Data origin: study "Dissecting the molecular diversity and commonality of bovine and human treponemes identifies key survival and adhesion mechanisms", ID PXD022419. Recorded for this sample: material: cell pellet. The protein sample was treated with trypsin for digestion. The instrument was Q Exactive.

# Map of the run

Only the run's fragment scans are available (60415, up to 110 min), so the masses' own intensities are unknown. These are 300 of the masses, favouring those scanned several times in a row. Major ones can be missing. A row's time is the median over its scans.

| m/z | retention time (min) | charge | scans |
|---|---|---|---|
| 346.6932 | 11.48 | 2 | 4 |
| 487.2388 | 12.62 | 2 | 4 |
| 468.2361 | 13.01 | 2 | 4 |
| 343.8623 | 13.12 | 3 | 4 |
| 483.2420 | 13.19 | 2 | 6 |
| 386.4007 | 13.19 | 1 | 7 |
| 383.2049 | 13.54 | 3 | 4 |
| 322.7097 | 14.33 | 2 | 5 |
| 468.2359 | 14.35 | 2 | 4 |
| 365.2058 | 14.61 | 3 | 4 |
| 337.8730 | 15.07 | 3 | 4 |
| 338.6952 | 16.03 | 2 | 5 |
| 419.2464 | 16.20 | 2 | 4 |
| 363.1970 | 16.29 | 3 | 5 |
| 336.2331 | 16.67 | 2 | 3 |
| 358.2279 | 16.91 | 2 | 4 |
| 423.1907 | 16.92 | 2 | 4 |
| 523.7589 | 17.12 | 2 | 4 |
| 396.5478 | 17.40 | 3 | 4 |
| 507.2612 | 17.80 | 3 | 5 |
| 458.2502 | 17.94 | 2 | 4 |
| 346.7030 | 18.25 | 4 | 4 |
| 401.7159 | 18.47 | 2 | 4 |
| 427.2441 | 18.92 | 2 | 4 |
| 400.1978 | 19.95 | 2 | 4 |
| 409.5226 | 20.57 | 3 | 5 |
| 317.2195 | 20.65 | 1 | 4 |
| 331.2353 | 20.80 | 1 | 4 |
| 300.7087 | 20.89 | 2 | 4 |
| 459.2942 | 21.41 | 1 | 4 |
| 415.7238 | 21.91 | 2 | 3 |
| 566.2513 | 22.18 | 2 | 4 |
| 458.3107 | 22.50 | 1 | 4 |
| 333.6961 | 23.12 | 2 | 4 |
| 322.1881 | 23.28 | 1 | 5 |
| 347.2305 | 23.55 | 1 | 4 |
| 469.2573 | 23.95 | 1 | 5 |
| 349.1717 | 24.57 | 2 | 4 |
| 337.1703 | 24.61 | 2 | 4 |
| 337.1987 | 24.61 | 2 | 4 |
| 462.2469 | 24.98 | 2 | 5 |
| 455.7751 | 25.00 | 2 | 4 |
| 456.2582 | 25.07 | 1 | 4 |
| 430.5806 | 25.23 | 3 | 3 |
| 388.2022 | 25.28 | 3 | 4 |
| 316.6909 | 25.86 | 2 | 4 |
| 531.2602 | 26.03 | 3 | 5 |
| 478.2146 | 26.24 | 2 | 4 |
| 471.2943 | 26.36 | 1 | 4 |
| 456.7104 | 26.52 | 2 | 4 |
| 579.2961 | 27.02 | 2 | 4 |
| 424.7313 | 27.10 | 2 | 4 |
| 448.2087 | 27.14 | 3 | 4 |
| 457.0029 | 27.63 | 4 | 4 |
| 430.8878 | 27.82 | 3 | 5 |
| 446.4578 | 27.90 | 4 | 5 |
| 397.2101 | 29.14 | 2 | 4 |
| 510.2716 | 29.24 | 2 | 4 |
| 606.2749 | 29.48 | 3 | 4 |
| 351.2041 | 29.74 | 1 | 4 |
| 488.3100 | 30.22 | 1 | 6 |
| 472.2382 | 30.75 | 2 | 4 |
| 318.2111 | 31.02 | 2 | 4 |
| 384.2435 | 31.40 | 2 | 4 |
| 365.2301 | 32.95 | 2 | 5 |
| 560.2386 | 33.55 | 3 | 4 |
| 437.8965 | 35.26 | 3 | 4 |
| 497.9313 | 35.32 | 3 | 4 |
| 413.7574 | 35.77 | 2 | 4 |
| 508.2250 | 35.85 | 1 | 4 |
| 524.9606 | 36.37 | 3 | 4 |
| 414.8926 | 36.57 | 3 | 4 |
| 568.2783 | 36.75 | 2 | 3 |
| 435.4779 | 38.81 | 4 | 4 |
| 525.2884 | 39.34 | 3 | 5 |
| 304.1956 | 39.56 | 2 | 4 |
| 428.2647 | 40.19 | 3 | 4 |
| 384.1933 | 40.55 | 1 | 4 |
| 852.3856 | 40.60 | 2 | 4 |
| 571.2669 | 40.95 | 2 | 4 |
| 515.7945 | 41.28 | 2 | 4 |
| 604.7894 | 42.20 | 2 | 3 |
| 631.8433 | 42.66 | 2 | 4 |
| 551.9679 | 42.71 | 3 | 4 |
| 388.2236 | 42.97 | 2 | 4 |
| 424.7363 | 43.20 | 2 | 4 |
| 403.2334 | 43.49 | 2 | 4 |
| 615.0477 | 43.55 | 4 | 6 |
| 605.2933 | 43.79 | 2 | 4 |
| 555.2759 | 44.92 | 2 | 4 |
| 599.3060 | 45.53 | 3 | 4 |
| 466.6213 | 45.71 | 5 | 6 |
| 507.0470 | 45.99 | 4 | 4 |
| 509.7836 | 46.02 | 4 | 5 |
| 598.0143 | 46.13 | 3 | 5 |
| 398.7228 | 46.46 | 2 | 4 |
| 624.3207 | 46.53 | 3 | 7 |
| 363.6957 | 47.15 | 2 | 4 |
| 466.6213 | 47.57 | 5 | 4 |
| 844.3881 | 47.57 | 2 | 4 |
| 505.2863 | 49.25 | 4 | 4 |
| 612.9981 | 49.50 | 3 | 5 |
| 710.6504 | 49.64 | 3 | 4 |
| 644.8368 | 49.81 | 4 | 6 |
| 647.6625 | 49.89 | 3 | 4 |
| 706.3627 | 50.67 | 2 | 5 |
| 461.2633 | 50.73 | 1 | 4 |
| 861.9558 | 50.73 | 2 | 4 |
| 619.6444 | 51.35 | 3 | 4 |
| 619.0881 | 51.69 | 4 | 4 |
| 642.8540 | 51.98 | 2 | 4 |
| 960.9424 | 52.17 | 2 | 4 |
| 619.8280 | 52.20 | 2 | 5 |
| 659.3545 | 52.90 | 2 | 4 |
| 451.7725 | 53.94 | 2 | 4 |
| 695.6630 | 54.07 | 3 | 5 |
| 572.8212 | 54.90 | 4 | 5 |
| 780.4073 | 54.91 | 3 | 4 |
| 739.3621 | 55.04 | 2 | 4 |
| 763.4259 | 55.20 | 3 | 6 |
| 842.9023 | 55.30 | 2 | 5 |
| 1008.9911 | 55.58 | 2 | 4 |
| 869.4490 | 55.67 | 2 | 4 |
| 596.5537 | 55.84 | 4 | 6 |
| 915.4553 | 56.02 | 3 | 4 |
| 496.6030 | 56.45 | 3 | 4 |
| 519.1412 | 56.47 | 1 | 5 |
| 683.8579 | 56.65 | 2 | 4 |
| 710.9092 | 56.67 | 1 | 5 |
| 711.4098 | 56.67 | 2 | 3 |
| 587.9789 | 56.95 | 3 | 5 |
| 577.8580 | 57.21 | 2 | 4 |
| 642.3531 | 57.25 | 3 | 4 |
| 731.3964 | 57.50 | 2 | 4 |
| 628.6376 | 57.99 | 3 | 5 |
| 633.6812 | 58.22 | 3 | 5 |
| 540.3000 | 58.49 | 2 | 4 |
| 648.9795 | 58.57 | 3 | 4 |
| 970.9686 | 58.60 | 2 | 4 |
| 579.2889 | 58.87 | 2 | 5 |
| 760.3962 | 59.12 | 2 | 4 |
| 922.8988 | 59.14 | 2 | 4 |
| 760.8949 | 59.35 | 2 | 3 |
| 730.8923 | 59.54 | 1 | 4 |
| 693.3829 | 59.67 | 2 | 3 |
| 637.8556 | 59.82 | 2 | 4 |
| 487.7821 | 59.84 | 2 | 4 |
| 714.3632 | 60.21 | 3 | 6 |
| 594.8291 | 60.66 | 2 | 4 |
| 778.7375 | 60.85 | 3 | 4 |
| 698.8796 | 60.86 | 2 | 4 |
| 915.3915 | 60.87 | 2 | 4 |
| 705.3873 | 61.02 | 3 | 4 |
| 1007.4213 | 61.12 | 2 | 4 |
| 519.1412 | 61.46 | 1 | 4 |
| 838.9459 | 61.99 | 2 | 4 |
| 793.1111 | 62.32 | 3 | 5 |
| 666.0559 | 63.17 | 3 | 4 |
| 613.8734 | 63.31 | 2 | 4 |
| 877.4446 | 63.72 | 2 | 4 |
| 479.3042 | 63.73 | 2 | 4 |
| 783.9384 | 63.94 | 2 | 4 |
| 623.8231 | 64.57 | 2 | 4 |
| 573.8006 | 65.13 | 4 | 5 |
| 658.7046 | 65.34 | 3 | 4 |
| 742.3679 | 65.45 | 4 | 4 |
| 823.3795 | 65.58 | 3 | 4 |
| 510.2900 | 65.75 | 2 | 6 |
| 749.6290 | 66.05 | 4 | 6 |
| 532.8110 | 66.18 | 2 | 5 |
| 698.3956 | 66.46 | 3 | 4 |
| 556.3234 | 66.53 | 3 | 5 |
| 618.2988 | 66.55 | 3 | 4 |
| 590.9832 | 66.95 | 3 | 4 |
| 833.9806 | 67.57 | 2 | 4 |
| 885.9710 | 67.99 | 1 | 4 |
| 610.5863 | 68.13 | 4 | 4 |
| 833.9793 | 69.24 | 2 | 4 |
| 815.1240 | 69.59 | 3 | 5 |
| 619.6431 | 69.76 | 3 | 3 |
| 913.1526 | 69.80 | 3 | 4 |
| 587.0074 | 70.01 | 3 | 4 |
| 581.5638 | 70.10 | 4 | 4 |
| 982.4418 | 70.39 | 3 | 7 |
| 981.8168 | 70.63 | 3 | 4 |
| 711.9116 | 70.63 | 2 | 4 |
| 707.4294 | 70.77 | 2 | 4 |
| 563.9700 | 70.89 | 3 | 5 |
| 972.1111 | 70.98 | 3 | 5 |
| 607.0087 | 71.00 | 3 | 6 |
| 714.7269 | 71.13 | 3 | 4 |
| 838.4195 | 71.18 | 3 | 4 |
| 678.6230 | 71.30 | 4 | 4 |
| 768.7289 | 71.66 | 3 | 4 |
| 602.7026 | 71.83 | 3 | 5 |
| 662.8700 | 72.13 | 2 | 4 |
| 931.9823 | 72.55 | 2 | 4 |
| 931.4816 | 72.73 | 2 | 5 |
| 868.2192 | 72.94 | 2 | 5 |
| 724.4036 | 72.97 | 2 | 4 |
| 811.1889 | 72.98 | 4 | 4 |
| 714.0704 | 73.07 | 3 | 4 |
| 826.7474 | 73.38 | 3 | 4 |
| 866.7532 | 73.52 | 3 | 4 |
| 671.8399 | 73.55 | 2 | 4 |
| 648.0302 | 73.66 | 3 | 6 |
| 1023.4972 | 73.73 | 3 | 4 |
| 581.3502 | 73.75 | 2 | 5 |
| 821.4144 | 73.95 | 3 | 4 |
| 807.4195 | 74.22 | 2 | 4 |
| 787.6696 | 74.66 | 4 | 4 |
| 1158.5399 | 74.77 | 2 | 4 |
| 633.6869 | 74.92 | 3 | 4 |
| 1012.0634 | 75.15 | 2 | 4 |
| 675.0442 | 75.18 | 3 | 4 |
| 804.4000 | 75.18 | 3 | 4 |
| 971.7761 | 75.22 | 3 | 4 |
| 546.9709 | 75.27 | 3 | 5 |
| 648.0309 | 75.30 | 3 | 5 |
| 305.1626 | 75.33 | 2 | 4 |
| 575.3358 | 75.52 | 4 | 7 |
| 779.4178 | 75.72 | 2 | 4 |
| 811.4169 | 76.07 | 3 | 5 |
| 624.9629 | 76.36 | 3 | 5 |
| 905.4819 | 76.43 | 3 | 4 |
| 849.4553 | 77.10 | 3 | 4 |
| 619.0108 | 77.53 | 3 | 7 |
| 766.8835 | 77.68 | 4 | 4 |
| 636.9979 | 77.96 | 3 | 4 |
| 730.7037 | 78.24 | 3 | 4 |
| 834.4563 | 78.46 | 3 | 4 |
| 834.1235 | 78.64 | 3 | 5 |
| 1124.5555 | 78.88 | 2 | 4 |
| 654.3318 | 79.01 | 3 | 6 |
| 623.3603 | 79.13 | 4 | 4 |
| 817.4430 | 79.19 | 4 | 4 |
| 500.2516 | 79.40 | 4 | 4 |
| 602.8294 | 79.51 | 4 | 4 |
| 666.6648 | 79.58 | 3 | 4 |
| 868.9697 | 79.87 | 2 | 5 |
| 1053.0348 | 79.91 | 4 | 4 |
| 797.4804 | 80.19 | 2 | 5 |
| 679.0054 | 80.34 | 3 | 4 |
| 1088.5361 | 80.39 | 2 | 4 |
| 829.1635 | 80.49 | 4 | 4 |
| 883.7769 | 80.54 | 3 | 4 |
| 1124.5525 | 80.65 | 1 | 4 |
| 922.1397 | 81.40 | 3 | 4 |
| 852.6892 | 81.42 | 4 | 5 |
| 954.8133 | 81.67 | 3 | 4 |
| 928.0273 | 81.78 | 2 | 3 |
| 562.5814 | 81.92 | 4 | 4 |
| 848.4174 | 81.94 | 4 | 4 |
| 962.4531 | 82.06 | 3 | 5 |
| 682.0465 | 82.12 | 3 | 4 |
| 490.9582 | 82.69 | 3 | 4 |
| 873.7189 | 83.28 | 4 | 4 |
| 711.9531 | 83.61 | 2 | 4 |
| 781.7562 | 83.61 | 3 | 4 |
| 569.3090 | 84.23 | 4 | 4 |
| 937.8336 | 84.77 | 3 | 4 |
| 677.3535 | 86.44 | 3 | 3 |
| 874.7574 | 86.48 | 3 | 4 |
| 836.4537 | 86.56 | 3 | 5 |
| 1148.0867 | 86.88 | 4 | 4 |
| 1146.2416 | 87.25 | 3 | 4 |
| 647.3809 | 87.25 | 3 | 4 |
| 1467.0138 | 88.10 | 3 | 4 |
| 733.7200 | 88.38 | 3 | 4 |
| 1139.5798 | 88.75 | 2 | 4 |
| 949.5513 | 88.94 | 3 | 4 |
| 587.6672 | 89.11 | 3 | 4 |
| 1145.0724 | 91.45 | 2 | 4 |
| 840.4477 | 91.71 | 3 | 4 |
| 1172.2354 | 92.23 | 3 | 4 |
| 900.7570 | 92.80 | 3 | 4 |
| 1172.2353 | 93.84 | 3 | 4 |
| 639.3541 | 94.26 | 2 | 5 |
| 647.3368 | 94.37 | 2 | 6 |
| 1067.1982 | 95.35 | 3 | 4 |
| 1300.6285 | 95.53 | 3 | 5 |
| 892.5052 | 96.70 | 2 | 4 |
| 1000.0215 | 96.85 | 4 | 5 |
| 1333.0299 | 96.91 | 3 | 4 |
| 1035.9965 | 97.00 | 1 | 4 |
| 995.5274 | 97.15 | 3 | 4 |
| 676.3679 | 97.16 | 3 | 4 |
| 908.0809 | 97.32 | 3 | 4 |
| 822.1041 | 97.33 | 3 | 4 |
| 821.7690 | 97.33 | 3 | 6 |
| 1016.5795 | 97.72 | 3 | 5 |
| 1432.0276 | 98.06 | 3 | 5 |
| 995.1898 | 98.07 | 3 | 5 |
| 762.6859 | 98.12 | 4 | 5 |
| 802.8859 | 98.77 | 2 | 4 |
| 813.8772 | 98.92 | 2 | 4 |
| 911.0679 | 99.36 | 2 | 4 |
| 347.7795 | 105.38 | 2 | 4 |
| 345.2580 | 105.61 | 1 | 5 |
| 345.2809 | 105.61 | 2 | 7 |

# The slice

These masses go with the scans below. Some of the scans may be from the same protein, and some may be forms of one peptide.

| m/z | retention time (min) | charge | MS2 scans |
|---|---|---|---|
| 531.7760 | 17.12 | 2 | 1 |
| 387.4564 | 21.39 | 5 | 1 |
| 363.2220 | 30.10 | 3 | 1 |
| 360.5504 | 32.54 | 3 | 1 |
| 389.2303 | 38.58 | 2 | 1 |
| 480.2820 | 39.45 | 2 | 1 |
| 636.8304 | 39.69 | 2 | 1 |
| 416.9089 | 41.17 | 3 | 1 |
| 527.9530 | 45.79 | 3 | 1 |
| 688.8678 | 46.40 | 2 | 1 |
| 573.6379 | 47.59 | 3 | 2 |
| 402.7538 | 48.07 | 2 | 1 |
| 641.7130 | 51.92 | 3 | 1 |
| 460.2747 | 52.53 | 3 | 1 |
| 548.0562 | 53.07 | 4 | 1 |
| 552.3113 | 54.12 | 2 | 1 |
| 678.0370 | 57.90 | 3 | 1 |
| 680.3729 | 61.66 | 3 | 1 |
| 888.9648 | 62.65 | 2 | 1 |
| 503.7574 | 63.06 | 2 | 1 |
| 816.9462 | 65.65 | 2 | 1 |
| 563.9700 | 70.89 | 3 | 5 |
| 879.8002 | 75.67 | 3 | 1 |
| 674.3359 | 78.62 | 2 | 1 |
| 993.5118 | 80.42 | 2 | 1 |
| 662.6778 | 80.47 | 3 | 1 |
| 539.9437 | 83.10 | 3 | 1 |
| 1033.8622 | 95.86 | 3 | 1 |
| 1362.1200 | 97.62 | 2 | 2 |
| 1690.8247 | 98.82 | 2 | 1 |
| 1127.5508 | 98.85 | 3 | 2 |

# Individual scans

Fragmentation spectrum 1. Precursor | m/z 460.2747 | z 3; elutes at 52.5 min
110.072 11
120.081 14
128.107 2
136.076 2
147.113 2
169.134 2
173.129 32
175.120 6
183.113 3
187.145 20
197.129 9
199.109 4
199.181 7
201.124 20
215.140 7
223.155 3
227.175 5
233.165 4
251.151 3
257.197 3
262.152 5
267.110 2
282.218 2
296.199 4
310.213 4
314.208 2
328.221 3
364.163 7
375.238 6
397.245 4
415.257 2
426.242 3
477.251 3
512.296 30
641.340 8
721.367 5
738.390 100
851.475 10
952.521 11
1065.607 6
Assignments: 110.072 is immonium H, 173.129 is a2, 175.120 is y1, 183.113 is b2-H2O, 187.145 is int. LT-CO, 197.129 is int. LT-H2O, 199.181 is int. IL-CO, 201.124 is b2, 215.140 is int. LT, 223.155 is int. HI-CO, 227.175 is int. IL, 251.151 is int. HI, 262.152 is y2, 267.110 is int. EH, 296.199 is b3-H2O, 310.213 is int. ILT-H2O, 314.208 is b3, 328.221 is int. ILT, 364.163 is int. PEH, 375.238 is y3, 415.257 is int. SILT, 426.242 is y7++, 512.296 is y4, 641.340 is y5, 721.367 is y6-NH3, 738.390 is y6, 851.475 is y7, 952.521 is y8, 1065.607 is y9
Proposed peptide: ISILTLPEHISR (99%)
From: Trk system potassium uptake protein TrkA (trkA, A0A0B7GYY9, Treponema phagedenis)

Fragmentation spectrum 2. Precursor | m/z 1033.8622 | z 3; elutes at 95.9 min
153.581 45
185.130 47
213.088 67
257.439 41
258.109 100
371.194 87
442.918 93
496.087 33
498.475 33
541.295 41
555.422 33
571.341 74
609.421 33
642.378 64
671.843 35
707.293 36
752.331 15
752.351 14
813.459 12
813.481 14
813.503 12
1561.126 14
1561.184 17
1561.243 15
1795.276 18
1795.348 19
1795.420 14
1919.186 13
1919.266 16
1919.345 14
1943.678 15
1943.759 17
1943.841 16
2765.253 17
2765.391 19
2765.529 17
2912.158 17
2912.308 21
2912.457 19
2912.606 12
Assignments: 258.109 is b3, 371.194 is b4, 541.295 is b6, 571.341 is y5, 642.378 is y6
Proposed peptide: ADALVAVTDSDELNMIIC(+57.02)GVAEGIAPDVLK (60%)
From: Trk system potassium uptake protein TrkA (trkA, A0A0B7GYY9, Treponema phagedenis), if the peptide is right

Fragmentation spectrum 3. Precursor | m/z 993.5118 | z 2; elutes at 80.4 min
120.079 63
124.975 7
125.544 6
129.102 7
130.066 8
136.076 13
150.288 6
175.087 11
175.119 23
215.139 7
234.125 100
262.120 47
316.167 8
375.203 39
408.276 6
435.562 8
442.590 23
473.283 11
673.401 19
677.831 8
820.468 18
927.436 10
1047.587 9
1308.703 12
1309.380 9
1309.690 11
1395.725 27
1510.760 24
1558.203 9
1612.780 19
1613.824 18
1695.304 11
Assignments: 120.079 is immonium F, 175.119 is y1, 215.139 is int. LT, 234.125 is a2, 262.120 is b2, 375.203 is b3, 473.283 is y4, 673.401 is y6, 820.468 is y7, 1047.587 is y9, 1308.703 is y12, 1395.725 is y13, 1510.760 is y14
Proposed peptide: NFLTDSGGFQVFSLANLR (99%)
From: Queuine tRNA-ribosyltransferase (tgt, A0A0B7GVY5, Treponema phagedenis)

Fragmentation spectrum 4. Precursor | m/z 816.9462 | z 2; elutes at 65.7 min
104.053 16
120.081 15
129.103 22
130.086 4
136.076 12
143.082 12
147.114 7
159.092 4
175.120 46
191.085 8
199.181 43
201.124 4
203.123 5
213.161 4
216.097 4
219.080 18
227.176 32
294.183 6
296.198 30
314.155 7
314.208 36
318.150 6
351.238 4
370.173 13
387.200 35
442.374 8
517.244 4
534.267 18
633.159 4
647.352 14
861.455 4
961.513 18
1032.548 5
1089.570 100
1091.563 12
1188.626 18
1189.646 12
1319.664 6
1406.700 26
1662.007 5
Assignments: 104.053 is immonium M, 120.081 is immonium F, 175.120 is y1, 191.085 is int. SM-CO, 199.181 is a2, 201.124 is int. LS, 213.161 is int. VI, 216.097 is int. TN, 219.080 is int. SM, 227.176 is b2, 296.198 is b3-H2O, 314.208 is b3, 318.150 is int. SMV, 370.173 is y3-NH3, 387.200 is y3, 517.244 is y4-NH3, 534.267 is y4, 647.352 is y5, 961.513 is y8, 1032.548 is y9, 1089.570 is y10, 1406.700 is y13
Proposed peptide: ILSMVGATNVIFPDR (99%)
From: TrkA family potassium uptake protein (FUT82_14105, A0AAE6IX65, Treponema phagedenis)

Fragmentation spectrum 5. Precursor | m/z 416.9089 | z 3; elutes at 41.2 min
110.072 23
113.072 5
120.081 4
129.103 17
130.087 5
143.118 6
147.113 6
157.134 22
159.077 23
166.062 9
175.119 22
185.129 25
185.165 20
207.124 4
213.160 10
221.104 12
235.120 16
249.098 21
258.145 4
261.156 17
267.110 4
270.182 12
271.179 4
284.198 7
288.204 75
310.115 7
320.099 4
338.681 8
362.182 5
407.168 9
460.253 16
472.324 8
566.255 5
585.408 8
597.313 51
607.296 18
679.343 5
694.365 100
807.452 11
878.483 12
Assignments: 110.072 is immonium H, 157.134 is int. IA-CO, 159.077 is b2, 175.119 is y1, 185.129 is int. IA, 185.165 is int. VI-CO, 207.124 is int. PH-CO, 213.160 is int. VI, 235.120 is int. PH, 258.145 is b3, 270.182 is int. GVI, 271.179 is y2-NH3, 284.198 is int. VIA, 288.204 is y2, 310.115 is int. HGD, 338.681 is y6-H2O++, 407.168 is int. PHGD, 460.253 is y4, 597.313 is y5, 694.365 is y6, 807.452 is y7, 878.483 is y8
Proposed peptide: TGVIALPHGDLR (99%)
From: Queuine tRNA-ribosyltransferase (tgt, A0A0B7GVY5, Treponema phagedenis)

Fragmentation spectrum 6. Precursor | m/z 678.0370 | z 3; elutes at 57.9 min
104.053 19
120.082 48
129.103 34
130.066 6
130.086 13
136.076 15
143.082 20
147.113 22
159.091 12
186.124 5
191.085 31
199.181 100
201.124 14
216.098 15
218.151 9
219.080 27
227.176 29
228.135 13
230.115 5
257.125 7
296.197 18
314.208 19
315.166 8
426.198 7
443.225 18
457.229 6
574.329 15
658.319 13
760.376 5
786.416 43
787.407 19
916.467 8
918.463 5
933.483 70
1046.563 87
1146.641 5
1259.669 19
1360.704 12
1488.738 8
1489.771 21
Against scan 4, the neutral mass is about 399.21 Da heavier. Recurring here: scan 4's b2 and b3. Shifted by that mass: that scan's y1 to 574.329 (y5 here), y3 to 786.416 (y7 here), y4 to 933.483 (y8 here), y5 to 1046.563 (y9 here), y8 to 1360.704 (y12 here).
Assignments: 104.053 is immonium M, 120.082 is immonium F, 129.103 is y1-H2O, 130.086 is y1-NH3, 143.082 is int. AA, 147.113 is y1, 191.085 is int. SM-CO, 199.181 is a2, 201.124 is y2-NH3, 216.098 is int. TN, 218.151 is y2, 219.080 is int. SM, 227.176 is b2, 228.135 is int. VGA, 230.115 is int. GAT, 296.197 is b3-H2O, 314.208 is b3, 315.166 is int. TNV, 574.329 is y5, 786.416 is y7, 916.467 is y8-NH3, 933.483 is y8, 1046.563 is y9, 1259.669 is y11, 1360.704 is y12
Proposed peptide: ILSMVGATNVIFPDREAAK (99%)
From: TrkA family potassium uptake protein (FUT82_14105, A0AAE6IX65, Treponema phagedenis)

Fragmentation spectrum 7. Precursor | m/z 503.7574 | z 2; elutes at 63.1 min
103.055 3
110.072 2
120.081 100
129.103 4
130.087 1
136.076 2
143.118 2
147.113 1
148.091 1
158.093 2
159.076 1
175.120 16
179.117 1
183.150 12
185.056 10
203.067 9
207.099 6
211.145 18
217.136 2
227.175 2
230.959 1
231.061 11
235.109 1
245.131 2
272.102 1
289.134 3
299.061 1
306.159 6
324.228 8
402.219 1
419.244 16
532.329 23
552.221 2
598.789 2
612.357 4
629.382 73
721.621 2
Assignments: 120.081 is immonium F, 158.093 is y1-NH3, 175.120 is y1, 183.150 is int. PL-CO, 203.067 is a2, 211.145 is int. PL, 217.136 is int. LM-CO, 227.175 is int. LL, 231.061 is b2, 245.131 is int. LM, 289.134 is y2-NH3, 306.159 is y2, 324.228 is int. PLL, 402.219 is y3-NH3, 419.244 is y3, 532.329 is y4, 612.357 is y5-NH3, 629.382 is y5
Proposed peptide: DDFPLLMR (99%)
From: Cell shape-determining protein MreC (mreC, A0A0B7GW27, Treponema phagedenis)

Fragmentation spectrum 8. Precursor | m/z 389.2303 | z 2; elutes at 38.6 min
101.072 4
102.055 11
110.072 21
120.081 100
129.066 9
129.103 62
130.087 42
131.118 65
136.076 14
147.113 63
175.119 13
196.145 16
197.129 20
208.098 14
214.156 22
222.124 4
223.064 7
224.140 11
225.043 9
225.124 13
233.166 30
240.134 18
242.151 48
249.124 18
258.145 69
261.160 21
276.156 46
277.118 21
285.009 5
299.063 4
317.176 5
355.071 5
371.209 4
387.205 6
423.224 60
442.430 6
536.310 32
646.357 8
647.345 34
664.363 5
Assignments: 101.072 is a2, 102.055 is immonium E, 120.081 is immonium F, 129.066 is b2, 129.103 is y1-H2O, 130.087 is y1-NH3, 147.113 is y1, 214.156 is a3, 224.140 is b3-H2O, 233.166 is int. LF-CO, 242.151 is b3, 249.124 is int. FE-CO, 258.145 is y2-H2O, 261.160 is int. LF, 276.156 is y2, 277.118 is int. FE, 423.224 is y3, 536.310 is y4
Proposed peptide: AGLLFEK (95%)
From: DUF4129 domain-containing protein (SAMN04487775_102336, A0A1I3J5I9, Treponema bryantii)

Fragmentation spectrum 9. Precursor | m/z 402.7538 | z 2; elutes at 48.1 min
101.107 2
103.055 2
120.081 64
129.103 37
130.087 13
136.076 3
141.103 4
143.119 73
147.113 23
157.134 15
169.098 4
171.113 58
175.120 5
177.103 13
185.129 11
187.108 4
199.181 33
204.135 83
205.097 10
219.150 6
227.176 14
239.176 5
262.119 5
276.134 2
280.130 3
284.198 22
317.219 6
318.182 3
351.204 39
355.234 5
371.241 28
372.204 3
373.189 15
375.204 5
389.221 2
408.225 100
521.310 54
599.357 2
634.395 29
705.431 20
Assignments: 101.107 is immonium K, 120.081 is immonium F, 129.103 is y1-H2O, 130.087 is y1-NH3, 143.119 is a2, 147.113 is y1, 157.134 is int. AL-CO, 171.113 is b2, 177.103 is int. GF-CO, 185.129 is int. AL, 187.108 is y2-NH3, 199.181 is int. LI-CO, 204.135 is y2, 205.097 is int. GF, 227.176 is int. LI, 262.119 is int. GFG, 284.198 is b3, 318.182 is int. IGF, 351.204 is y3, 355.234 is int. ALIG, 375.204 is int. IGFG, 408.225 is y4, 521.310 is y5, 634.395 is y6, 705.431 is y7
Proposed peptide: VALIGFGK (99%)
From: Trk system potassium uptake protein TrkA (trkA, A0A0B7GYY9, Treponema phagedenis)

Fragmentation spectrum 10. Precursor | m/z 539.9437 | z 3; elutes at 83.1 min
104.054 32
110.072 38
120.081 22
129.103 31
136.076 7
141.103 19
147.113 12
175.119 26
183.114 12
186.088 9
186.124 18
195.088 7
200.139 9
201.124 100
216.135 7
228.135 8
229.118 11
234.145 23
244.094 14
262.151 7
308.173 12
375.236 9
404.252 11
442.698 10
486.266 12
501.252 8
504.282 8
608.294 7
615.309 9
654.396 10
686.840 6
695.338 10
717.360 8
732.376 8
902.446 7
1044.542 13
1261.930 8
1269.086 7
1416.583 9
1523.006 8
Assignments: none made
Proposed peptide: unidentified
Part of the spectrum fits: KATLDGMANVLNEFLHGISK, 4+, precursor 540.29. Ions: 147.113 is y1, 200.139 is b2, 234.145 is y2, 404.252 is y4, 654.396 is y6, 717.360 is b7, 902.446 is b9, 1044.542 is y9

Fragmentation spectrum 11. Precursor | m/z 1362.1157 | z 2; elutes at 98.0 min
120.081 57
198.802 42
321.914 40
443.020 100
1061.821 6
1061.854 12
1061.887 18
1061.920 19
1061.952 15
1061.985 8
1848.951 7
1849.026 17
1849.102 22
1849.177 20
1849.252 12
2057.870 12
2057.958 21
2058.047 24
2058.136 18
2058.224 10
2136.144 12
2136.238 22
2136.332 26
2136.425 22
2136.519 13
Assignments: none made
Proposed peptide: unidentified

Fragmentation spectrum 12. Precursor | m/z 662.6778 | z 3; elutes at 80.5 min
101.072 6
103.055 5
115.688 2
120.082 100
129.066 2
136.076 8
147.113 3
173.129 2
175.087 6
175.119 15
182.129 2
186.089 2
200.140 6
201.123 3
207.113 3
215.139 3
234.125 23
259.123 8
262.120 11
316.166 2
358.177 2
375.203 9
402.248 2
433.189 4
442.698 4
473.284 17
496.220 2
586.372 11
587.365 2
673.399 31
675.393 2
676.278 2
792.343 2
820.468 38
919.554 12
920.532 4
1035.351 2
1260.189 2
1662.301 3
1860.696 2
Same neutral mass as scan 3, in a different charge state and at about the same time. Recurring here: scan 3's b2, b3, y1, y4, y6 and y7.
Assignments: 101.072 is immonium Q, 120.082 is immonium F, 173.129 is int. SL-CO, 175.119 is y1, 186.089 is int. AN, 201.123 is int. SL, 215.139 is int. LT, 234.125 is a2, 262.120 is b2, 358.177 is b3-NH3, 375.203 is b3, 402.248 is y3, 473.284 is y4, 586.372 is y5, 673.399 is y6, 792.343 is b8, 820.468 is y7
Proposed peptide: NFLTDSGGFQVFSLANLR (99%)
From: Queuine tRNA-ribosyltransferase (tgt, A0A0B7GVY5, Treponema phagedenis)

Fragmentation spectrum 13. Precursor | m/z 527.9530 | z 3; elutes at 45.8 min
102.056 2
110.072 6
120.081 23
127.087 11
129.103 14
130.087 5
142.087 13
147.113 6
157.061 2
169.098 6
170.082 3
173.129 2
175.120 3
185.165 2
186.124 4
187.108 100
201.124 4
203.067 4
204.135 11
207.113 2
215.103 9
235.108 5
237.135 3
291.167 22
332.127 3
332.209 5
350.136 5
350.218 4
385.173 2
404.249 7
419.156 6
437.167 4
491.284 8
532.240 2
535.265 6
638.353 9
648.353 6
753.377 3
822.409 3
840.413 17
Assignments: 102.056 is immonium E, 110.072 is immonium H, 175.120 is y1, 237.135 is b2, 332.209 is b3-H2O, 350.218 is b3, 535.265 is y5, 648.353 is y6
Proposed peptide: HVIPSGETILMAGTR (85%)
From: Trk system potassium uptake protein TrkA (trkA, A0A0B7GYY9, Treponema phagedenis)
Apparently also in the isolation window: DVSDFSLSGK, 2+, precursor 527.76. Ions: 147.113 is y1, 204.135 is y2, 215.103 is b2, 291.167 is y3, 404.249 is y4, 491.284 is y5, 638.353 is y6, 753.377 is y7, 840.413 is y8

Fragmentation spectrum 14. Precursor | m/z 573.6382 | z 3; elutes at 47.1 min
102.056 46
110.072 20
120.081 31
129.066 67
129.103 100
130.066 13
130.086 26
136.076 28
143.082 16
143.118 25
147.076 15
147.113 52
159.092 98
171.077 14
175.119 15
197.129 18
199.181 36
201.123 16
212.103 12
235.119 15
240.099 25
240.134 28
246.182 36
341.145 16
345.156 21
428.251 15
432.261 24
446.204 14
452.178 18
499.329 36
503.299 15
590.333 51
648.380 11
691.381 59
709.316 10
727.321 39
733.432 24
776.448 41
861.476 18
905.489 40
Assignments: 102.056 is a1, 129.103 is y1-H2O, 130.086 is y1-NH3, 147.113 is y1, 159.092 is immonium W, 240.099 is b2-H2O, 246.182 is y2, 341.145 is b3-H2O, 345.156 is int. SAW, 428.251 is int. KELG, 432.261 is y3, 446.204 is int. TSAW, 503.299 is y4, 590.333 is y5, 691.381 is y6, 727.321 is b6-H2O
Proposed peptide: EQTEKELGLTSAWVK (99%)
From: Queuine tRNA-ribosyltransferase (tgt, A0A0B7GVY5, Treponema phagedenis)

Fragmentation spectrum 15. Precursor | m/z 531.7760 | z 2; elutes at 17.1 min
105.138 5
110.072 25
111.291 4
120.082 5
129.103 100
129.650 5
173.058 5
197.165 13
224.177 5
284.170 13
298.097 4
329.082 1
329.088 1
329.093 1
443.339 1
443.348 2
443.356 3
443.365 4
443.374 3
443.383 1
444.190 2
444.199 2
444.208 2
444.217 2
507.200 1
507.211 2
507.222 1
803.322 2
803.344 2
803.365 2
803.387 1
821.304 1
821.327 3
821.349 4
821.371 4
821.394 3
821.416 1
Assignments: 110.072 is immonium H, 120.082 is immonium F, 129.103 is y1-H2O, 224.177 is b2-H2O, 284.170 is y2, 444.199 is y3, 803.344 is y6-H2O, 821.371 is y6
Proposed peptide: KIFTEC(+57.02)HK (90%)
From: Queuine tRNA-ribosyltransferase (tgt, A0A0B7GVY5, Treponema phagedenis)

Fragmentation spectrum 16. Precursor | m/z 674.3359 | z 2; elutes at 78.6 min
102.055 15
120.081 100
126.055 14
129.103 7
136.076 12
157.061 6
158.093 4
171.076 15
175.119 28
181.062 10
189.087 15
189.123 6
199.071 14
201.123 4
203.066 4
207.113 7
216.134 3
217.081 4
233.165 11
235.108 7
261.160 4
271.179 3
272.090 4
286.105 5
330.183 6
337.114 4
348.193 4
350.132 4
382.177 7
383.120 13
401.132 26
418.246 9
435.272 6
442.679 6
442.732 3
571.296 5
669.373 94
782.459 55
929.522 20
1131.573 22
Assignments: 102.055 is a1, 120.081 is immonium F, 158.093 is y1-NH3, 175.119 is y1, 189.087 is a2, 199.071 is b2-H2O, 201.123 is int. IS, 203.066 is int. SD, 207.113 is int. SF-CO, 217.081 is b2, 233.165 is int. FI-CO, 235.108 is int. SF, 261.160 is int. FI, 271.179 is y2-NH3, 286.105 is b3-H2O, 330.183 is int. FIS-H2O, 348.193 is int. FIS, 382.177 is int. SFF, 401.132 is b4-H2O, 418.246 is y3-NH3, 435.272 is y3, 669.373 is y5, 782.459 is y6, 929.522 is y7, 1131.573 is y9
Proposed peptide: ESSDFISFFLR (99%)
From: DUF4912 domain-containing protein (FUT82_06125, A0A0B7GQR7, Treponema phagedenis)

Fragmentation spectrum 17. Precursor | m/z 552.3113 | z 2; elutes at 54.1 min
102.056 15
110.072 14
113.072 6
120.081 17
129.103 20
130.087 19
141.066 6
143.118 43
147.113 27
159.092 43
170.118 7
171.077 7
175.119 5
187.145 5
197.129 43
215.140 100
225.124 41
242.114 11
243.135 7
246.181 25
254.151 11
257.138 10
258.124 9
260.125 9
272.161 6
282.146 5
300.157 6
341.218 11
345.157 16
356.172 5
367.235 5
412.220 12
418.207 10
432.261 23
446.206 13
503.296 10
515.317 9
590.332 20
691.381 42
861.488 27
Against scan 14, the neutral mass is about 615.28 Da lighter. Shared peaks include that scan's y1, y2, y3, y4, y5 and y6.
Assignments: 102.056 is a1, 129.103 is y1-H2O, 130.087 is y1-NH3, 147.113 is y1, 159.092 is immonium W, 215.140 is a2, 225.124 is b2-H2O, 242.114 is int. TSA-H2O, 243.135 is b2, 246.181 is y2, 258.124 is int. AW, 260.125 is int. TSA, 272.161 is a3, 282.146 is b3-H2O, 300.157 is b3, 345.157 is int. SAW, 432.261 is y3, 446.206 is int. TSAW, 503.296 is y4, 590.332 is y5, 691.381 is y6, 861.488 is y8
Proposed peptide: ELGLTSAWVK (99%)
From: Queuine tRNA-ribosyltransferase (tgt, A0A0B7GVY5, Treponema phagedenis)

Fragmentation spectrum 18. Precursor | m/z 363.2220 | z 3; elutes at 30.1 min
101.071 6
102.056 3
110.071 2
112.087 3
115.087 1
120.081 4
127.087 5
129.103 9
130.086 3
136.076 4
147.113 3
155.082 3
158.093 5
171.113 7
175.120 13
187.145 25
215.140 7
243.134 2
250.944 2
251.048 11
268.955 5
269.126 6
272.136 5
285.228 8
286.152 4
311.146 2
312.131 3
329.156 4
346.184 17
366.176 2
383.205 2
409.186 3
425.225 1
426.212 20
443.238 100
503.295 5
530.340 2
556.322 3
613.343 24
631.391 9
Assignments: 102.056 is immonium E, 112.087 is immonium R-NH3, 129.103 is y1-H2O, 130.086 is y1-NH3, 147.113 is y1, 187.145 is a2, 215.140 is b2, 530.340 is y4, 631.391 is y5
Proposed peptide: TLLETNLRK (75%); TLIETVQRK (15%)
From: TrkA family potassium uptake protein (FUT82_14105, A0AAE6IX65, Treponema phagedenis), if the peptide is right
Apparently also in the isolation window: LGLPGNR, 2+, precursor 363.72. Ions: 171.113 is b2, 175.120 is y1, 346.184 is y3, 443.238 is y4, 556.322 is y5, 613.343 is y6

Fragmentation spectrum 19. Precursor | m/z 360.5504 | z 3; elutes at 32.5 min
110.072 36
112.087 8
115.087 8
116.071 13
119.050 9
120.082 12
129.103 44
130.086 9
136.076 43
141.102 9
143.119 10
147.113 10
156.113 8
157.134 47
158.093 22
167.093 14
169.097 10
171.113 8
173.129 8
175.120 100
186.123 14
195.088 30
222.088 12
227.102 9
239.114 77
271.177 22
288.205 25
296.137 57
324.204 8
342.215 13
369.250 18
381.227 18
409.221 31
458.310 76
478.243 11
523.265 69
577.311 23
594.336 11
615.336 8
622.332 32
Assignments: 110.072 is immonium H, 112.087 is immonium R-NH3, 143.119 is int. GI-CO, 158.093 is y1-NH3, 167.093 is int. HG-CO, 171.113 is int. GI, 175.120 is y1, 195.088 is int. HG, 239.114 is b2, 271.177 is y2-NH3, 288.205 is y2, 296.137 is b3, 342.215 is y3-NH3, 381.227 is a4, 409.221 is b4, 458.310 is y4, 523.265 is b5, 594.336 is a6, 622.332 is b6
Proposed peptide: THGINVVAIR (99%)
From: TrkA family potassium uptake protein (FUT82_14105, A0AAE6IX65, Treponema phagedenis)

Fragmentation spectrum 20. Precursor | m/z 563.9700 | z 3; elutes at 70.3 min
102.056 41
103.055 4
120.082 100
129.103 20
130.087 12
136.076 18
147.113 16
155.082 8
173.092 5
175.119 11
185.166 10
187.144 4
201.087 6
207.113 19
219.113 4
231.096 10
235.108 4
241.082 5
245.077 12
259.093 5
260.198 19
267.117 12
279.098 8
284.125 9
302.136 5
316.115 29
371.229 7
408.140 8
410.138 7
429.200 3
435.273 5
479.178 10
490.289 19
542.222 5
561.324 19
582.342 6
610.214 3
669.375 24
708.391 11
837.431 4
Against scan 16, this peptide measures about 342.23 Da heavier. The peaks in common include scan 16's y1, y3 and y5.
Assignments: 102.056 is immonium E, 120.082 is immonium F, 175.119 is y1, 187.144 is a2, 371.229 is int. IKE, 435.273 is y3, 582.342 is y4, 669.375 is y5
Proposed peptide: TIKESSDFISFFLR (90%)
From: DUF4912 domain-containing protein (FUT82_06125, A0A0B7GQR7, Treponema phagedenis)

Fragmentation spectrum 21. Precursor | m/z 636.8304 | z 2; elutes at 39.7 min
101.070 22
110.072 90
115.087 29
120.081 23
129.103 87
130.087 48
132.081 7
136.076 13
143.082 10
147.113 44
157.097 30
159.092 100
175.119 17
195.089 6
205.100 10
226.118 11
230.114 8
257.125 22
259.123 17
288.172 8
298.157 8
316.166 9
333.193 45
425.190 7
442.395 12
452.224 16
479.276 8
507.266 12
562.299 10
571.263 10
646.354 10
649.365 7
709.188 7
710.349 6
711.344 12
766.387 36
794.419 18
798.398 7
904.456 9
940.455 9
Assignments: 101.070 is immonium Q, 110.072 is immonium H, 115.087 is a2, 120.081 is immonium F, 129.103 is y1-H2O, 130.087 is y1-NH3, 143.082 is b2, 147.113 is y1, 159.092 is immonium W, 195.089 is int. HG, 230.114 is int. TQ, 257.125 is b4, 316.166 is y2-NH3, 333.193 is y2, 452.224 is y7++, 507.266 is b6, 562.299 is y4, 711.344 is b8, 766.387 is y6, 940.455 is b10
Proposed peptide: AAGGLHGFTQWK (99%)
From: Queuine tRNA-ribosyltransferase (tgt, A0A0B7GVY5, Treponema phagedenis)

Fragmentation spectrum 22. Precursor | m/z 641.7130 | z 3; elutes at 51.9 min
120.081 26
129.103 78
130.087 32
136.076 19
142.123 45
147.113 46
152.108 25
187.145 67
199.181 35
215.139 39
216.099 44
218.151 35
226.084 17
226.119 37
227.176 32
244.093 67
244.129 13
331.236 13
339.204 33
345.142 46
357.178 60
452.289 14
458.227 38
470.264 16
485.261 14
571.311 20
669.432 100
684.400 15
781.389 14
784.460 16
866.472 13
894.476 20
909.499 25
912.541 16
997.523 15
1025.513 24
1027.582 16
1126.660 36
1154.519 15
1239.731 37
Assignments: 129.103 is y1-H2O, 130.087 is y1-NH3, 147.113 is y1, 187.145 is a2, 199.181 is int. II-CO, 215.139 is b2, 216.099 is int. TN, 218.151 is y2, 226.084 is int. NE-H2O, 226.119 is int. PQ, 227.176 is int. II, 244.093 is int. NE, 244.129 is int. DK, 331.236 is y3, 339.204 is int. PQL, 345.142 is int. TNE, 357.178 is int. NEI, 452.289 is int. PQLI, 458.227 is b4, 470.264 is int. NEII, 571.311 is b5, 669.432 is y6, 684.400 is b6, 784.460 is y7, 1027.582 is y9, 1126.660 is y10, 1239.731 is y11
Proposed peptide: LTNEIIIVDKDPQLIAK (99%)
From: TrkA family potassium uptake protein (FUT82_14105, A0AAE6IX65, Treponema phagedenis)

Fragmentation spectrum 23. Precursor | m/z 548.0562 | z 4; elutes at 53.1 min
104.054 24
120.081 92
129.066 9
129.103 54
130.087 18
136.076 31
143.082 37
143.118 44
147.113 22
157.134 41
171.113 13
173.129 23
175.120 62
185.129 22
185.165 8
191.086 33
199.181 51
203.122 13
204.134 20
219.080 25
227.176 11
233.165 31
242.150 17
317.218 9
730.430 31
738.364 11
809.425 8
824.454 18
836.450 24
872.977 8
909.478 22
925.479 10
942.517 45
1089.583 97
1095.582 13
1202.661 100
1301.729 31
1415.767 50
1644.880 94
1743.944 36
Assignments: 104.054 is immonium M, 120.081 is immonium F, 129.066 is int. GA, 143.082 is int. AA, 175.120 is y1, 191.086 is int. SM-CO, 199.181 is a2, 219.080 is int. SM, 227.176 is b2, 730.430 is y6, 925.479 is y8-NH3, 942.517 is y8, 1089.583 is y9, 1202.661 is y10, 1301.729 is y11, 1415.767 is y12, 1644.880 is y15
Proposed peptide: ILSMVGATNVIFPDREAAKR selected as M+1 (99%)
From: TrkA family potassium uptake protein (FUT82_14105, A0AAE6IX65, Treponema phagedenis)

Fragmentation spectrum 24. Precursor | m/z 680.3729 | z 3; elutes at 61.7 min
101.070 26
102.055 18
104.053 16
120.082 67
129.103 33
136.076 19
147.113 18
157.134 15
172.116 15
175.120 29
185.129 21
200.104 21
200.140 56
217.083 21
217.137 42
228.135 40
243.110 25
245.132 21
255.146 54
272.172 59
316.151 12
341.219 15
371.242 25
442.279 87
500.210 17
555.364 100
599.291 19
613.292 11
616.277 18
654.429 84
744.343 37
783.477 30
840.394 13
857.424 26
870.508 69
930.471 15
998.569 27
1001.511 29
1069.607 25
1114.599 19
Assignments: 101.070 is immonium Q, 102.055 is immonium E, 104.053 is immonium M, 157.134 is int. LA-CO, 175.120 is y1, 185.129 is int. LA, 200.104 is int. AQ, 200.140 is int. IN-CO, 217.083 is int. SE, 217.137 is a2, 228.135 is int. IN, 243.110 is int. NQ, 245.132 is b2, 255.146 is y2-NH3, 272.172 is y2, 316.151 is int. SEV, 371.242 is y3, 442.279 is y4, 500.210 is int. NQEQ, 555.364 is y5, 616.277 is b5, 654.429 is y6, 744.343 is b6, 783.477 is y7, 840.394 is b7-NH3, 857.424 is b7, 870.508 is y8, 998.569 is y9, 1069.607 is y10
Proposed peptide: MINQEQILAQSEVIAVPR (99%)
From: DUF4912 domain-containing protein (FUT82_06125, A0A0B7GQR7, Treponema phagedenis)

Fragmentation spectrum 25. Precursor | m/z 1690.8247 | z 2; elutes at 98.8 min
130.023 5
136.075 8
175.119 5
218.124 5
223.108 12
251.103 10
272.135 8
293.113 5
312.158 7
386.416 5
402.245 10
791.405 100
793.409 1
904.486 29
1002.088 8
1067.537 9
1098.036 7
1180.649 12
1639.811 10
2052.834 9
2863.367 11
Assignments: 136.075 is immonium Y, 175.119 is y1, 223.108 is a2, 251.103 is b2, 272.135 is y2-NH3, 293.113 is int. YE, 402.245 is y3, 791.405 is y6, 904.486 is y7, 1067.537 is y8, 1180.649 is y9
Proposed peptide: SYLESISTEELFQLANEMDLYLPYELNR (90%)
From: DUF4912 domain-containing protein (FUT82_06125, A0A0B7GQR7, Treponema phagedenis)

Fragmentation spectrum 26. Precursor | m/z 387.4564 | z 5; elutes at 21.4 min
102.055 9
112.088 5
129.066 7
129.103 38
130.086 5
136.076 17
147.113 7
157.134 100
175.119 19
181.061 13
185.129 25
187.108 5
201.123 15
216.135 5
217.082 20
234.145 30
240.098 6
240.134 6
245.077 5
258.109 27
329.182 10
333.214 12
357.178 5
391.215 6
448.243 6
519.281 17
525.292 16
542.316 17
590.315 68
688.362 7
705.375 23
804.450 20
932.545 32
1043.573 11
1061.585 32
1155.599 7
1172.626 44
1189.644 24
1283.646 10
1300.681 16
Assignments: none made
Proposed peptide: unknown

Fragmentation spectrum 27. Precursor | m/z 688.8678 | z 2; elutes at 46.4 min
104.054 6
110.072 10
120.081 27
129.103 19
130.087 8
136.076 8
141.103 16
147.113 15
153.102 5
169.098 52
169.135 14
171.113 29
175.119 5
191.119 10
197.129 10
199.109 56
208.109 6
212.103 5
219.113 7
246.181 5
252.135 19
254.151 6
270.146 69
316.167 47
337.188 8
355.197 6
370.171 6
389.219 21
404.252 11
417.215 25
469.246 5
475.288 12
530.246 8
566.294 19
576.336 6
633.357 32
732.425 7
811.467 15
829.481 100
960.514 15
Assignments: 104.054 is immonium M, 120.081 is immonium F, 129.103 is y1-H2O, 130.087 is y1-NH3, 141.103 is int. PA-CO, 147.113 is y1, 169.098 is int. PA, 169.135 is int. PV-CO, 171.113 is a2, 191.119 is int. AF-CO, 197.129 is int. PV, 199.109 is b2, 219.113 is int. AF, 246.181 is y2, 252.135 is b3-H2O, 254.151 is int. PVG, 270.146 is b3, 316.167 is int. PAF, 355.197 is int. PVGT, 389.219 is a4, 404.252 is y4, 417.215 is b4, 475.288 is y5, 530.246 is b5-H2O, 576.336 is y6, 633.357 is y7, 732.425 is y8, 811.467 is y9-H2O, 829.481 is y9, 960.514 is y10
Proposed peptide: TPAFMPVGTAGTVK (99%)
From: Queuine tRNA-ribosyltransferase (tgt, A0A0B7GVY5, Treponema phagedenis)

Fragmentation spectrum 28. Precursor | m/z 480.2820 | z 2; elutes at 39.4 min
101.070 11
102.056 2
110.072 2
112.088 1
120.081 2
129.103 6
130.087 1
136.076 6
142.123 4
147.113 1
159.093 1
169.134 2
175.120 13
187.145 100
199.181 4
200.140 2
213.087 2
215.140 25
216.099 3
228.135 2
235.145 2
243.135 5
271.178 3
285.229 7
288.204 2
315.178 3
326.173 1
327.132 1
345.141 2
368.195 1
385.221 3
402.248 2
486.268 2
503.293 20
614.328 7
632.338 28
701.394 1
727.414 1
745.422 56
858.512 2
Assignments: 102.056 is immonium E, 112.088 is immonium R-NH3, 175.120 is y1, 187.145 is a2, 200.140 is int. NL-CO, 215.140 is b2, 216.099 is int. TN, 228.135 is int. NL, 243.135 is int. LE, 271.178 is y2-NH3, 288.204 is y2, 327.132 is int. ETN-H2O, 345.141 is int. ETN, 385.221 is y3-NH3, 402.248 is y3, 486.268 is y4-NH3, 503.293 is y4, 614.328 is y5-H2O, 632.338 is y5, 727.414 is y6-H2O, 745.422 is y6, 858.512 is y7
Proposed peptide: TLLETNLR (99%)
From: TrkA family potassium uptake protein (FUT82_14105, A0AAE6IX65, Treponema phagedenis)

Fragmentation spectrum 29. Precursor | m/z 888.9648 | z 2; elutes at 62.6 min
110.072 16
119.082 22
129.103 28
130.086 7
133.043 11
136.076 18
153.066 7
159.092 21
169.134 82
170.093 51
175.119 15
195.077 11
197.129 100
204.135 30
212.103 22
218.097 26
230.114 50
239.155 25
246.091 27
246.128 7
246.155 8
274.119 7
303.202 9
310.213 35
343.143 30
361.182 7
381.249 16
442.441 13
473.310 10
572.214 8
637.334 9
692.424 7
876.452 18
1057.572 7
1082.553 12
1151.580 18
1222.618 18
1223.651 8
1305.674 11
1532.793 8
Assignments: 129.103 is y1-H2O, 130.086 is y1-NH3, 204.135 is y2, 218.097 is a2, 246.091 is b2, 303.202 is y3, 310.213 is int. PVI, 343.143 is b3, 381.249 is int. PVIA, 473.310 is y5, 876.452 is y9, 1151.580 is y11, 1222.618 is y12
Proposed peptide: NMPVIAFQGTNMGLVGK (99%)
From: Cell shape-determining protein MreC (mreC, A0A0B7GW27, Treponema phagedenis)

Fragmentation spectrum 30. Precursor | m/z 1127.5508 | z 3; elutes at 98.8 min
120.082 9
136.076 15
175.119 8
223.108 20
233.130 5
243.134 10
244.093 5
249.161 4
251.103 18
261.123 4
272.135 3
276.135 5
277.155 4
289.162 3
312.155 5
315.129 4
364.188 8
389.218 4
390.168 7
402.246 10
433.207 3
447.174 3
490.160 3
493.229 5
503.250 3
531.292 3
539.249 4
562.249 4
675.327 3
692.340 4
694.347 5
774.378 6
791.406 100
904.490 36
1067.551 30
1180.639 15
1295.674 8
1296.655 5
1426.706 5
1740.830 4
The same neutral mass as scan 25, at another charge and at about the same time. The peaks in common include scan 25's b2, y1, y3, y6, y7, y8 and y9.
Assignments: 120.082 is immonium F, 136.076 is immonium Y, 175.119 is y1, 223.108 is a2, 233.130 is int. PY-CO, 243.134 is int. LE, 244.093 is int. NE, 249.161 is int. YL-CO, 251.103 is b2, 261.123 is int. PY, 272.135 is y2-NH3, 276.135 is int. FQ, 277.155 is int. YL, 289.162 is y2, 315.129 is int. ANE, 364.188 is b3, 389.218 is int. LFQ, 390.168 is int. PYE, 402.246 is y3, 447.174 is int. STEE, 490.160 is int. NEMD, 493.229 is b4, 503.250 is int. LPYE, 531.292 is y4, 562.249 is b5-H2O, 694.347 is y5, 774.378 is y6-NH3, 791.406 is y6, 904.490 is y7, 1067.551 is y8, 1180.639 is y9, 1295.674 is y10, 1426.706 is y11, 1740.830 is y14
Proposed peptide: SYLESISTEELFQLANEMDLYLPYELNR (99%)
From: DUF4912 domain-containing protein (FUT82_06125, A0A0B7GQR7, Treponema phagedenis)

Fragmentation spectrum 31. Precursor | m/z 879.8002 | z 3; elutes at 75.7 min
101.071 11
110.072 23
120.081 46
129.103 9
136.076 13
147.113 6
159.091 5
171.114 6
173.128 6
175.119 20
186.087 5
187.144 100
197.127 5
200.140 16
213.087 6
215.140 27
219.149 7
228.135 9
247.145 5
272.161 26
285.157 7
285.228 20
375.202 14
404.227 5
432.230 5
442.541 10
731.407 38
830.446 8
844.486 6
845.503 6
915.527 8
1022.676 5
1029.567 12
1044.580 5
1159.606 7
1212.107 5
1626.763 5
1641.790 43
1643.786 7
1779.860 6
Assignments: 110.072 is immonium H, 120.081 is immonium F, 171.114 is int. LG, 175.119 is y1, 186.087 is int. AN, 187.144 is a2, 197.127 is b2-H2O, 200.140 is int. IN-CO, 213.087 is int. PD, 215.140 is b2, 228.135 is int. IN, 272.161 is b3, 285.157 is int. GIN, 375.202 is int. INF, 731.407 is y6, 844.486 is y7, 915.527 is y8, 1029.567 is y9, 1641.790 is y15
Proposed peptide: TLGINFLVHPDEEAANAIINTVER selected as M+1 (85%)
From: Trk system potassium uptake protein TrkA (trkA, A0A0B7GYY9, Treponema phagedenis)

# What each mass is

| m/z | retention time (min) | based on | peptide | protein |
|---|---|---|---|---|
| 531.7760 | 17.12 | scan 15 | KIFTEC(+57.02)HK | tgt |
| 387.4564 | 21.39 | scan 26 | unlabelled | - |
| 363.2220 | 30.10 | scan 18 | TLLETNLRK (uncertain) | TrkA family potassium uptake protein (A0AAE6IX65), if the peptide is right |
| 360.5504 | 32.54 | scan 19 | THGINVVAIR | TrkA family potassium uptake protein (A0AAE6IX65) |
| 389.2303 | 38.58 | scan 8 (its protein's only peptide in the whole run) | AGLLFEK | DUF4129 domain-containing protein (A0A1I3J5I9) (rests on one peptide) |
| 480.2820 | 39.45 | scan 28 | TLLETNLR | TrkA family potassium uptake protein (A0AAE6IX65) |
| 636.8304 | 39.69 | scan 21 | AAGGLHGFTQWK | tgt |
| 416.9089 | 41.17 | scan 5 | TGVIALPHGDLR | tgt |
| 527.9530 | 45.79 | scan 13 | HVIPSGETILMAGTR | trkA |
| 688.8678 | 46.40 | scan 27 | TPAFMPVGTAGTVK | tgt |
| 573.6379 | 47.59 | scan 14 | EQTEKELGLTSAWVK | tgt |
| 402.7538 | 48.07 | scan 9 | VALIGFGK | trkA |
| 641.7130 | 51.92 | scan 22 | LTNEIIIVDKDPQLIAK | TrkA family potassium uptake protein (A0AAE6IX65) |
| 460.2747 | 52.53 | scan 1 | ISILTLPEHISR | trkA |
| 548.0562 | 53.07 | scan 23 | ILSMVGATNVIFPDREAAKR selected as M+1 | TrkA family potassium uptake protein (A0AAE6IX65) |
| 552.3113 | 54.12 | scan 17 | ELGLTSAWVK | tgt |
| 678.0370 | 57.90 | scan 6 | ILSMVGATNVIFPDREAAK | TrkA family potassium uptake protein (A0AAE6IX65) |
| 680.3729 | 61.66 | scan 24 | MINQEQILAQSEVIAVPR | DUF4912 domain-containing protein (A0A0B7GQR7) |
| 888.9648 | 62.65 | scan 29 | NMPVIAFQGTNMGLVGK | mreC |
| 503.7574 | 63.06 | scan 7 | DDFPLLMR | mreC |
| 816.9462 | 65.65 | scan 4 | ILSMVGATNVIFPDR | TrkA family potassium uptake protein (A0AAE6IX65) |
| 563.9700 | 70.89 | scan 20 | TIKESSDFISFFLR | DUF4912 domain-containing protein (A0A0B7GQR7) |
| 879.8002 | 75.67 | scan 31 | TLGINFLVHPDEEAANAIINTVER selected as M+1 | trkA |
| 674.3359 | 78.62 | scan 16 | ESSDFISFFLR | DUF4912 domain-containing protein (A0A0B7GQR7) |
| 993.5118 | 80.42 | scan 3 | NFLTDSGGFQVFSLANLR | tgt |
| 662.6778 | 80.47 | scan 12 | NFLTDSGGFQVFSLANLR | tgt |
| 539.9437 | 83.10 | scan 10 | unlabelled | - |
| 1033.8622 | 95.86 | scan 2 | ADALVAVTDSDELNMIIC(+57.02)GVAEGIAPDVLK (uncertain) | trkA, if the peptide is right |
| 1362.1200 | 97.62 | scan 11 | unlabelled | - |
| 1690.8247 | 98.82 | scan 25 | SYLESISTEELFQLANEMDLYLPYELNR | DUF4912 domain-containing protein (A0A0B7GQR7) |
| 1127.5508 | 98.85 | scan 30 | SYLESISTEELFQLANEMDLYLPYELNR | DUF4912 domain-containing protein (A0A0B7GQR7) |

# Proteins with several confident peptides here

- Scans 1, 9, 13 and 31: 4 peptides of Trk system potassium uptake protein TrkA (trkA, A0A0B7GYY9, Treponema phagedenis). These scans cover residues 115-138, 192-218 and 233-240 of its 466 residues. Scan 2 may belong here too.
- Scans 3, 5, 12, 14, 15, 17, 21 and 27: 7 peptides of Queuine tRNA-ribosyltransferase (tgt, A0A0B7GVY5, Treponema phagedenis). These scans cover residues 5-12, 20-45, 78-89, 91-108 and 159-173 of its 376 residues.
- Scans 4, 6, 19, 22, 23 and 28: 6 peptides of TrkA family potassium uptake protein (FUT82_14105, A0AAE6IX65, Treponema phagedenis). These scans cover residues 23-39, 107-126, 161-168 and 170-179 of its 236 residues. Scan 18 may belong here too.
- Scans 7 and 29: 2 peptides of Cell shape-determining protein MreC (mreC, A0A0B7GW27, Treponema phagedenis). These scans cover residues 148-164 and 204-211 of its 286 residues.
- Scans 16, 20, 24, 25 and 30: 4 peptides of DUF4912 domain-containing protein (FUT82_06125, A0A0B7GQR7, Treponema phagedenis). These scans cover residues 6-33, 97-110 and 156-173 of its 212 residues.